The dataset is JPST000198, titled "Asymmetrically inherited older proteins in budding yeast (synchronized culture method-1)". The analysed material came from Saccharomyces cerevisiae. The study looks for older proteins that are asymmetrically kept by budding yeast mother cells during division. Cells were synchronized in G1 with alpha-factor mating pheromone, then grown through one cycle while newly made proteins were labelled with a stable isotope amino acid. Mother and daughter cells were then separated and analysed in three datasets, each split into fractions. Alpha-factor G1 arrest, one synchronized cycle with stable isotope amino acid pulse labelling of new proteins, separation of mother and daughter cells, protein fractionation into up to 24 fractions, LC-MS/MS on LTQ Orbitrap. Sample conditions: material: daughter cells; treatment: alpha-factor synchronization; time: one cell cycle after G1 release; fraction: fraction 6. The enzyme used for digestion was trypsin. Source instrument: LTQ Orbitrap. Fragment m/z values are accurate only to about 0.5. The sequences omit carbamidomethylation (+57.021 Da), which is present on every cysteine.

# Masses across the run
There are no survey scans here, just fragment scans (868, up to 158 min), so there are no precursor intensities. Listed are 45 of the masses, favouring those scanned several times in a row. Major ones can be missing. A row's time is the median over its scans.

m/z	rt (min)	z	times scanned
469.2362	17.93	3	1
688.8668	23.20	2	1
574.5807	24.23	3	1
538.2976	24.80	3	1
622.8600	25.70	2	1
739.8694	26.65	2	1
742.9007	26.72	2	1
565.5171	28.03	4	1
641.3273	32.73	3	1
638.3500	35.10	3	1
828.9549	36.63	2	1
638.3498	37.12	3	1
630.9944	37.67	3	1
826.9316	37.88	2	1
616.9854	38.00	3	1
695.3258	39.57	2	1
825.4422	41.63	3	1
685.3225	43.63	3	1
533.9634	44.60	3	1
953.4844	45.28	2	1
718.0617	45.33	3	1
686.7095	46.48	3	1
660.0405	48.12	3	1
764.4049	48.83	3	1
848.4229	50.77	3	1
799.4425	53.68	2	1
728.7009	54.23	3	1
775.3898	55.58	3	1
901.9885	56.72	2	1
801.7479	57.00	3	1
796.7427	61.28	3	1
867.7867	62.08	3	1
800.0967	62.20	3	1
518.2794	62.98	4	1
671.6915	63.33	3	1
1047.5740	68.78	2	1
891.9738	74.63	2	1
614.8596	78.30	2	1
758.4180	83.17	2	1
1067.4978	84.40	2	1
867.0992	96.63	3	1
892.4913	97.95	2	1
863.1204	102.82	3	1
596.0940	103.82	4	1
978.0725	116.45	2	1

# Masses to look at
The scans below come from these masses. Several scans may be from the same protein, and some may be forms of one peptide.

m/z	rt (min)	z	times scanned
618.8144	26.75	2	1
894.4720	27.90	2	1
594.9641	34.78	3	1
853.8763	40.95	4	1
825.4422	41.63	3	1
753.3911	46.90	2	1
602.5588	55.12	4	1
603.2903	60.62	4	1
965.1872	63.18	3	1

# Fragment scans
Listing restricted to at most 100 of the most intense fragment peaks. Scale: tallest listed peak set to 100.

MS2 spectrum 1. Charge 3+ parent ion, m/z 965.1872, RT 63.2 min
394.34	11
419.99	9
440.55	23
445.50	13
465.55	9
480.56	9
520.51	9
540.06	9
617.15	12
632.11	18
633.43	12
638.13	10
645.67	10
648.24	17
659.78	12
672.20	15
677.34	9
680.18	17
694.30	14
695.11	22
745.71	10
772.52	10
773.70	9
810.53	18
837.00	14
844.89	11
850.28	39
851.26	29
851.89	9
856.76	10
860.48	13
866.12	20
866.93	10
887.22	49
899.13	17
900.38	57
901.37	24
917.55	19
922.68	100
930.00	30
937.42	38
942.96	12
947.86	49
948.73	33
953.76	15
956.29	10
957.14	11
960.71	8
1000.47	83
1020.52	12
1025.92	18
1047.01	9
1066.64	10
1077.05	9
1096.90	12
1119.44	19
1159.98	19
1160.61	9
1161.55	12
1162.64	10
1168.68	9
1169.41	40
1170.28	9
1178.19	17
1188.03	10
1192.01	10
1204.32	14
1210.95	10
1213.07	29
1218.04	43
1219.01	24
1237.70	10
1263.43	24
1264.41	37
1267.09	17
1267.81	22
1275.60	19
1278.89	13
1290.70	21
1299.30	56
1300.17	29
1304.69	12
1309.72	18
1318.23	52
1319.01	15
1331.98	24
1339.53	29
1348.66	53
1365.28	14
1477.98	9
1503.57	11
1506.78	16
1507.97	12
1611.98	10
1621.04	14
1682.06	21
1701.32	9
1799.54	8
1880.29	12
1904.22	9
Potential peptides: {"VVVATSSSLLHTPVDLNNETKLDAEIK": "almost certain"}
Assignments: 917.55 -> y8; 1160.61 -> y10; 850.28 -> y15^2; 900.38 -> y16^2; 1025.92 -> y18^2; 1169.41 -> y21^2; 1213.07 -> y22^2; 1263.43 -> y23^2; 1348.66 -> y25^2; 1506.78 -> b15; 810.53 -> b16^2; 1218.04 -> b23^2; 638.13 -> y11^2 or b13-H2O^2; 1507.97 -> b15+i

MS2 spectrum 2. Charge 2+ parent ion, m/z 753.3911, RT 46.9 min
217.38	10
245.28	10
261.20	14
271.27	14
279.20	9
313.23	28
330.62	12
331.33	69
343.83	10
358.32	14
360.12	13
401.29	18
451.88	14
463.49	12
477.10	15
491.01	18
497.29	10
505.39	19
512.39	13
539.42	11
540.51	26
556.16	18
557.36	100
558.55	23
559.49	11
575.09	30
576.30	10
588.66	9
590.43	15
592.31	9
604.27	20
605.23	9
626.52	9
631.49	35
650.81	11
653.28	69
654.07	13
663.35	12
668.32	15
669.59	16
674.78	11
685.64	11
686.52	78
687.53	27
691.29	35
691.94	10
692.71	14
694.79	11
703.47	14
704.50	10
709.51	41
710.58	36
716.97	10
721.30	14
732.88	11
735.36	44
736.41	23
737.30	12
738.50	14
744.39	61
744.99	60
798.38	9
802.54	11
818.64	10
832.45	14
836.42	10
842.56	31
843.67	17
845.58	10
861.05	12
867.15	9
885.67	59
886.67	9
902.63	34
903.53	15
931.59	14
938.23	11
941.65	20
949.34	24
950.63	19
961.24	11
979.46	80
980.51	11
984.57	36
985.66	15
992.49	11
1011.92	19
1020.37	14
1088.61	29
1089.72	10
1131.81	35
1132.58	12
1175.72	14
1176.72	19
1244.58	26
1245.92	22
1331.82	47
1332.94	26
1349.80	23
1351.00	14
Potential peptides: {"MIIFVSEEPERR": "almost certain"}
Assignments: 331.33 -> y2; 557.36 -> y4; 686.52 -> y5; 902.63 -> y7; 451.88 -> y7^2; 575.09 -> y9^2; 631.49 -> y10^2; 245.28 -> b2; 358.32 -> b3; 505.39 -> b4; 691.29 -> b6; 1175.72 -> b10; 1331.82 -> b11; 313.23 -> y2-H2O; 539.42 -> y4-H2O; 802.54 -> b7-H2O; 931.59 -> b8-H2O; 217.38 -> a2; 744.39 -> parent-H2O^2; 558.55 -> y4+i; 687.53 -> y5+i; 903.53 -> y7+i; 1332.94 -> b11+i

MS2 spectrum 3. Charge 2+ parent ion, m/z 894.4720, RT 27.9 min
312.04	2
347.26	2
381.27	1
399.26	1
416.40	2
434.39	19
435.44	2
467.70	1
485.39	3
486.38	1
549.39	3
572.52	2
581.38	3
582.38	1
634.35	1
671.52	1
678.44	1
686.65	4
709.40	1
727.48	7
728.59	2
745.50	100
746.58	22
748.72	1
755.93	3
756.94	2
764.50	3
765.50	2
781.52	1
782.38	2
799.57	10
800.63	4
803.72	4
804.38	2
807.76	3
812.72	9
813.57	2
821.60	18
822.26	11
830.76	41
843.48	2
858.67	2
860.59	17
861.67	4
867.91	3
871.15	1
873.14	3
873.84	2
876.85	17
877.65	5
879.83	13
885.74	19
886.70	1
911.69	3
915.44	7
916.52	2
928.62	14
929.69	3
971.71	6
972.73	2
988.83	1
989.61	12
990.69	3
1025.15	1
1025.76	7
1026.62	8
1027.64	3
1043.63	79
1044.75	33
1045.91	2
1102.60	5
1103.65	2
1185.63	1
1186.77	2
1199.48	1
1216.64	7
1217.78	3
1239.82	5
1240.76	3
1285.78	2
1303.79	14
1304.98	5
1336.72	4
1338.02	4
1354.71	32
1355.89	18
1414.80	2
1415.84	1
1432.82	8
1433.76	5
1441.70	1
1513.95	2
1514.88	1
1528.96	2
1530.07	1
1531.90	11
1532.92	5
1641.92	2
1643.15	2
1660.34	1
Potential peptides: {"KKVESNIEDPVDSSIK": "almost certain"}
Assignments: 434.39 -> y4; 549.39 -> y5; 745.50 -> y7; 860.59 -> y8; 989.61 -> y9; 1102.60 -> y10; 1216.64 -> y11; 1303.79 -> y12; 1432.82 -> y13; 1531.90 -> y14; 830.76 -> y15^2; 485.39 -> b4; 686.65 -> b6; 799.57 -> b7; 928.62 -> b8; 1043.63 -> b9; 1239.82 -> b11; 1354.71 -> b12; 1528.96 -> b14; 416.40 -> y4-H2O; 727.48 -> y7-H2O; 843.48 -> y8-NH3; 971.71 -> y9-H2O; 911.69 -> b8-NH3; 1025.76 -> b9-H2O; 1026.62 -> b9-NH3; 1336.72 -> b12-H2O; 812.72 -> b15-H2O^2; 821.60 -> b15^2 or y15-H2O^2; 885.74 -> parent-H2O^2; 435.44 -> y4+i; 486.38 -> b4+i; 746.58 -> y7+i; 800.63 -> b7+i; 861.67 -> y8+i; 929.69 -> b8+i; 972.73 -> y9-H2O+i; 990.69 -> y9+i; 1027.64 -> b9-NH3+i; 1044.75 -> b9+i; 1103.65 -> y10+i; 1217.78 -> y11+i; 1240.76 -> b11+i; 1304.98 -> y12+i; 1355.89 -> b12+i; 1433.76 -> y13+i; 1530.07 -> b14+i; 1532.92 -> y14+i

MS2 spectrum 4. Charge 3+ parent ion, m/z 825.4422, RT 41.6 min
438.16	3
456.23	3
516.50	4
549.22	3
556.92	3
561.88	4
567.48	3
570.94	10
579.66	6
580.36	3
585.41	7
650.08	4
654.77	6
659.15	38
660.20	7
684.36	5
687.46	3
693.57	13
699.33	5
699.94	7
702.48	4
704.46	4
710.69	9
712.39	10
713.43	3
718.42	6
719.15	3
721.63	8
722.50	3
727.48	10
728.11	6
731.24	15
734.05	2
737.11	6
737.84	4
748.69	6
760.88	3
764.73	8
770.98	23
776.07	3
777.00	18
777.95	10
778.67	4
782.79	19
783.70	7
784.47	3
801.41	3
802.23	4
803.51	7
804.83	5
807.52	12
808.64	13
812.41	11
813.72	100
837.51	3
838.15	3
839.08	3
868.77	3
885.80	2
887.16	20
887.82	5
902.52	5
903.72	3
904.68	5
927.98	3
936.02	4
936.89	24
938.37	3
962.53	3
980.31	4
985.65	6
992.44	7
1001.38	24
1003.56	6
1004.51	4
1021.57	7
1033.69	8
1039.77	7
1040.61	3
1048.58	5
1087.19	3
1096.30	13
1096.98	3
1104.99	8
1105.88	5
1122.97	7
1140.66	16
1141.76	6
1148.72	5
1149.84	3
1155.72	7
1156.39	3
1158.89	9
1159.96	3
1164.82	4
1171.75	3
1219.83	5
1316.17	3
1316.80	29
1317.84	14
Potential peptides: {"ETDK[+6.0201]EVVLTHPADETTSVHILK[+6.0201]": "almost certain"}
Assignments: 516.50 -> y4; 702.48 -> y6; 803.51 -> y7; 904.68 -> y8; 1033.69 -> y9; 1148.72 -> y10; 1219.83 -> y11; 1316.80 -> y12; 659.15 -> y12^2; 727.48 -> y13^2; 710.69 -> y19^3; 782.79 -> y21^3; 807.52 -> b7; 1021.57 -> b9; 1158.89 -> b10; 887.16 -> b16^2; 1140.66 -> b10-H2O; 712.39 -> b13-H2O^2; 1096.30 -> b20-H2O^2; 1149.84 -> y10+i; 1159.96 -> b10+i; 1317.84 -> y12+i

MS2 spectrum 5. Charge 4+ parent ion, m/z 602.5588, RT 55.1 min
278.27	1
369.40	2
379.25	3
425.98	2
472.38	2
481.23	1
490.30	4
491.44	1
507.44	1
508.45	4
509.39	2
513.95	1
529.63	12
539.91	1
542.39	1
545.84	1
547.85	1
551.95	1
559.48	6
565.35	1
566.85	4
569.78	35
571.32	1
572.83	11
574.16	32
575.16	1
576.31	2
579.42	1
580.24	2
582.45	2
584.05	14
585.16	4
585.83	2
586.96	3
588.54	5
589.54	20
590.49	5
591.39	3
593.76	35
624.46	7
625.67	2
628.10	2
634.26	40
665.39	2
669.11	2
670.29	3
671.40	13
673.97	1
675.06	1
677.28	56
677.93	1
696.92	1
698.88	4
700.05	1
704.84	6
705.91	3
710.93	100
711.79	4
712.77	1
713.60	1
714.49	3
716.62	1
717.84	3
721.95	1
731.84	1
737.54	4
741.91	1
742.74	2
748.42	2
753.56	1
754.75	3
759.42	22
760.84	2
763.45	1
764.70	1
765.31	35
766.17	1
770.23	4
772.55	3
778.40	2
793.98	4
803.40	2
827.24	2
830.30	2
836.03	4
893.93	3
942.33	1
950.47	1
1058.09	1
Potential peptides: {"GGYTEIAELHKNDELLDSFKK": "almost certain"}
Assignments: 624.46 -> y5; 793.98 -> y13^2; 529.63 -> y13^3; 572.83 -> y14^3; 634.26 -> y16^3; 677.28 -> y17^3; 710.93 -> y18^3; 765.31 -> y19^3; 379.25 -> b4; 508.45 -> b5; 836.03 -> b15^2; 671.40 -> y17-H2O^3; 759.42 -> y19-H2O^3; 803.40 -> b8-H2O; 589.54 -> b16-H2O^3

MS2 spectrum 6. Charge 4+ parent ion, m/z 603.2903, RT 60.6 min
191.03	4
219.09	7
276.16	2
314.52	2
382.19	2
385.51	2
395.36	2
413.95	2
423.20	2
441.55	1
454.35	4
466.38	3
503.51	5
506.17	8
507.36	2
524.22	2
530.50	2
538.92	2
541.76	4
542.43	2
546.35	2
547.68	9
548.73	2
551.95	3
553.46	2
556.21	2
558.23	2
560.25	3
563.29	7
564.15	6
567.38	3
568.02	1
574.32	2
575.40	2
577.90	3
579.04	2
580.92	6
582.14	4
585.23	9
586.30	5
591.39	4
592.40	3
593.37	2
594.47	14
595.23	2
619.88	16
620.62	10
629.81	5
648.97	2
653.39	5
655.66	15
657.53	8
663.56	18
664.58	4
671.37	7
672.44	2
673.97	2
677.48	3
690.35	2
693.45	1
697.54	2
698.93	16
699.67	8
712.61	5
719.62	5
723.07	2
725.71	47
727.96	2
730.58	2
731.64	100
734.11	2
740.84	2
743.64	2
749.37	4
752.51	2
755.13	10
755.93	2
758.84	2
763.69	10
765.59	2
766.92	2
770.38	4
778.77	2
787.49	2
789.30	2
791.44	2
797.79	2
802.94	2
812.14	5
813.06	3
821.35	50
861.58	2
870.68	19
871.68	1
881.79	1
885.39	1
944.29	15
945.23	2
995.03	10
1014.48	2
Potential peptides: {"FAGFTFVDESAIDEHVNNNRK": "almost certain"}
Assignments: 619.88 -> y10^2; 655.66 -> y11^2; 698.93 -> y12^2; 763.69 -> y13^2; 821.35 -> y14^2; 547.68 -> y14^3; 870.68 -> y15^2; 944.29 -> y16^2; 663.56 -> y17^3; 731.64 -> y19^3; 219.09 -> b2; 524.22 -> b5; 671.37 -> b6; 770.38 -> b7; 657.53 -> y17-H2O^3; 191.03 -> a2; 725.71 -> y19-H2O^3 or y19-NH3^3; 755.13 -> y20^3 or y13-NH3^2; 672.44 -> b6+i

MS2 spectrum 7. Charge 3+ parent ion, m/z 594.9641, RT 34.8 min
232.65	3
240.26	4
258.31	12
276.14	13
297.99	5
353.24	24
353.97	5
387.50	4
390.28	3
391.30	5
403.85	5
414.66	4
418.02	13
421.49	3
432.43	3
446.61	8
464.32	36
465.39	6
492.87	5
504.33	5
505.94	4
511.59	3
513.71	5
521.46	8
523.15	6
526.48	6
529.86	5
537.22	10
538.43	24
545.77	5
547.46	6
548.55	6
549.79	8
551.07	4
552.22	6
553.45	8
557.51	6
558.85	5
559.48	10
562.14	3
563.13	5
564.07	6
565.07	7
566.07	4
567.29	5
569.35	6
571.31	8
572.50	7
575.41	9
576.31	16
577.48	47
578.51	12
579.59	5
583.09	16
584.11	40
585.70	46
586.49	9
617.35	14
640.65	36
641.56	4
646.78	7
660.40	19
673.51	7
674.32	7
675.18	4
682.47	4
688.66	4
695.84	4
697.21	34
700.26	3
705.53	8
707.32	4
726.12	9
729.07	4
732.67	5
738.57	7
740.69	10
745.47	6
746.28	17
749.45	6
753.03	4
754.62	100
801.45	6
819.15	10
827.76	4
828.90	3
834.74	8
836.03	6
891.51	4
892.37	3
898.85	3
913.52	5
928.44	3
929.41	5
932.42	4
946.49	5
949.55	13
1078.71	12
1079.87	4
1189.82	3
Potential peptides: {"RLGHIQEGCDILDEK": "almost certain"}
Assignments: 276.14 -> y2; 391.30 -> y3; 504.33 -> y4; 617.35 -> y5; 949.55 -> y8; 1078.71 -> y9; 660.40 -> y11^2; 729.07 -> y12^2; 464.32 -> b4; 577.48 -> b5; 705.53 -> b6; 353.24 -> b6^2; 834.74 -> b7; 418.02 -> b7^2; 891.51 -> b8; 584.11 -> b10^2; 640.65 -> b11^2; 697.21 -> b12^2; 754.62 -> b13^2; 819.15 -> b14^2; 258.31 -> y2-H2O; 559.48 -> b5-H2O; 465.39 -> b4+i; 578.51 -> b5+i; 1079.87 -> y9+i

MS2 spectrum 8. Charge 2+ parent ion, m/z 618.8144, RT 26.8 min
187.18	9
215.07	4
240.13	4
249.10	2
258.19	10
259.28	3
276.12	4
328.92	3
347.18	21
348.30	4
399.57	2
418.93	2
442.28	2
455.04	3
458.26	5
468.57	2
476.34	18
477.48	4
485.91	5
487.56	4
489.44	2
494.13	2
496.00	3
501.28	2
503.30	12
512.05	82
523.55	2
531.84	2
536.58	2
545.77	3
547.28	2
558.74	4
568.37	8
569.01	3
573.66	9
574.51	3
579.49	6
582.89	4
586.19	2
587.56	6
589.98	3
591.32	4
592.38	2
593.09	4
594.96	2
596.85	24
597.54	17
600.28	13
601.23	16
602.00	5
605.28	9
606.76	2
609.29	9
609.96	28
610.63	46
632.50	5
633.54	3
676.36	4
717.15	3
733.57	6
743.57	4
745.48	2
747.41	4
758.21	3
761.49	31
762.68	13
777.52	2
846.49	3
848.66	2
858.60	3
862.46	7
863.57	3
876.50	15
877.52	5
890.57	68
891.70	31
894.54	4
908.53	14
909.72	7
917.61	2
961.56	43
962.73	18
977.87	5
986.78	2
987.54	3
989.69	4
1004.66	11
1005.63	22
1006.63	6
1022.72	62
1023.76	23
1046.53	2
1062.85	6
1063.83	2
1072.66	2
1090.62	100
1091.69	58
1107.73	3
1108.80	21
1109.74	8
Potential peptides: {"TINFREEAEK": "almost certain"}
Assignments: 347.18 -> y3; 605.28 -> y5; 761.49 -> y6; 908.53 -> y7; 1022.72 -> y8; 512.05 -> y8^2; 632.50 -> b5; 890.57 -> b7; 961.56 -> b8; 1090.62 -> b9; 258.19 -> y2-H2O; 1004.66 -> y8-H2O; 1005.63 -> y8-NH3; 1072.66 -> b9-H2O; 187.18 -> a2; 476.34 -> y4 or b4; 609.96 -> parent-H2O^2; 762.68 -> y6+i; 891.70 -> b7+i; 909.72 -> y7+i; 962.73 -> b8+i; 1006.63 -> y8-NH3+i; 1023.76 -> y8+i; 1091.69 -> b9+i

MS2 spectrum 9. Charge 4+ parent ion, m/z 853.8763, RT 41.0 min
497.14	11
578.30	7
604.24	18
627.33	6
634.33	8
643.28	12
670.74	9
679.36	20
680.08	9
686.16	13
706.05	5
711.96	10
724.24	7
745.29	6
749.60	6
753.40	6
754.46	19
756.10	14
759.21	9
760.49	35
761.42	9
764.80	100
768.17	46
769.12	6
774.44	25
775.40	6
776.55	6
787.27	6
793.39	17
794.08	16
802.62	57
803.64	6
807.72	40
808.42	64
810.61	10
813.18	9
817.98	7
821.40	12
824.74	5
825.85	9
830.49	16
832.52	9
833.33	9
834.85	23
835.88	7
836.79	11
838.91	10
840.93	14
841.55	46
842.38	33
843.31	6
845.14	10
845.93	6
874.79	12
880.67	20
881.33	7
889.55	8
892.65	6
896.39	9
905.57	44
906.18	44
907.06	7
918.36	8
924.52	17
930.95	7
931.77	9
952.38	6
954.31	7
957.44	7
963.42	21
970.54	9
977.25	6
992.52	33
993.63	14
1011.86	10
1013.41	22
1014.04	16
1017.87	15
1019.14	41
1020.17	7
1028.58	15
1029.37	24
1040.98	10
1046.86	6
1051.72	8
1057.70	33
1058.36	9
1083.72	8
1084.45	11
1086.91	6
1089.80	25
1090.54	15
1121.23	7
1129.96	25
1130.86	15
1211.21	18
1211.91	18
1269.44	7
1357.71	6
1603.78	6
Potential peptides: {"NEDQRPHDYSDMDKFPRPSHADFTYSEK": "almost certain"}
Assignments: 627.33 -> y5; 774.44 -> y6; 889.55 -> y7; 768.17 -> y13^2; 841.55 -> y14^2; 905.57 -> y15^2; 604.24 -> y15^3; 1028.58 -> y17^2; 686.16 -> y17^3; 1129.96 -> y19^2; 1211.21 -> y20^2; 807.72 -> y20^3; 1019.14 -> y25^3; 643.28 -> b5; 992.52 -> b8; 1357.71 -> b11; 679.36 -> b11^2; 1603.78 -> b13; 802.62 -> b13^2; 880.67 -> b22^3; 1089.80 -> b27^3; 930.95 -> b15-H2O^2; 963.42 -> y16^2 or b24^3; 775.40 -> y6+i; 993.63 -> b8+i

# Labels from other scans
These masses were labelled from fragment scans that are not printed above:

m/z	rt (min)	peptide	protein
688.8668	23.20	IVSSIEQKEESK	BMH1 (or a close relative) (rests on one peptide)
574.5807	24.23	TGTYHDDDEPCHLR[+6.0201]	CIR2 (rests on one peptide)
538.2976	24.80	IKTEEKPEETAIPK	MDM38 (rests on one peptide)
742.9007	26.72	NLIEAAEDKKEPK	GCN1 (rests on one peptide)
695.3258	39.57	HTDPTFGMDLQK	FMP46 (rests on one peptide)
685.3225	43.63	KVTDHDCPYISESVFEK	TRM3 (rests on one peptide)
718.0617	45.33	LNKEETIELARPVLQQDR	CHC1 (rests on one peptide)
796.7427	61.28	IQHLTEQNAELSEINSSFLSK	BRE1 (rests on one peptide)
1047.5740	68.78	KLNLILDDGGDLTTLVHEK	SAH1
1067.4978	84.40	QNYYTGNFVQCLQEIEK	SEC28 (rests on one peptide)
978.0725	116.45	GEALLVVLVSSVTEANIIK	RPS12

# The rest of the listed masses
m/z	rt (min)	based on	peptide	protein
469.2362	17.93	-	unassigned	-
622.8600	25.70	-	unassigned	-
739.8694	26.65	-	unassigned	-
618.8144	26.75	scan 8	TINFREEAEK	RRP5
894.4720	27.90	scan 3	KKVESNIEDPVDSSIK	RRP5
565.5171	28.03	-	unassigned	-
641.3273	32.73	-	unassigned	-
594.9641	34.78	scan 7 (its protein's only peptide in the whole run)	RLGHIQEGCDILDEK	YKR018C (or a close relative) (rests on one peptide)
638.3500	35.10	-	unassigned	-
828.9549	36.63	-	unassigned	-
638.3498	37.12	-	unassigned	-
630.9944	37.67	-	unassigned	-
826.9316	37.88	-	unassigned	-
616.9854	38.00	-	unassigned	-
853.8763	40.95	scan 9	NEDQRPHDYSDMDKFPRPSHADFTYSEK	ARO2
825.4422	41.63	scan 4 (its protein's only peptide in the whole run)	ETDK[+6.0201]EVVLTHPADETTSVHILK[+6.0201]	YMR099C (rests on one peptide)
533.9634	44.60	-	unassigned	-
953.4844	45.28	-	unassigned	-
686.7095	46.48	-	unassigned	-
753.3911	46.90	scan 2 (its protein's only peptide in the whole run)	MIIFVSEEPERR	INP53 (rests on one peptide)
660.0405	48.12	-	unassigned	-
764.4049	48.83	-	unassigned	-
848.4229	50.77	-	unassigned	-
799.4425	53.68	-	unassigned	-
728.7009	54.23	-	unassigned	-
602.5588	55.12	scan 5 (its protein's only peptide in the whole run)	GGYTEIAELHKNDELLDSFKK	GRX7 (rests on one peptide)
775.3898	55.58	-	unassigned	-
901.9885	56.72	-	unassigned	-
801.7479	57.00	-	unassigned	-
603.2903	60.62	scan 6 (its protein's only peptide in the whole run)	FAGFTFVDESAIDEHVNNNRK	SCH9 (rests on one peptide)
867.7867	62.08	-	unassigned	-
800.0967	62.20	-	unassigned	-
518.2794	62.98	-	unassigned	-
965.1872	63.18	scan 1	VVVATSSSLLHTPVDLNNETKLDAEIK	MET6
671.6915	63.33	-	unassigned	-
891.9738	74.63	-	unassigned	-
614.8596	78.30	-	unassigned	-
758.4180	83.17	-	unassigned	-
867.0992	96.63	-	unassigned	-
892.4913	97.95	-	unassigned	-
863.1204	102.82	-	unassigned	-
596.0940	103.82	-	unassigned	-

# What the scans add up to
- Scans 3 and 8: 2 peptides of rRNA biogenesis protein RRP5 (RRP5, Q05022). These scans cover residues 872-887 and 1504-1513 of its 1729 residues.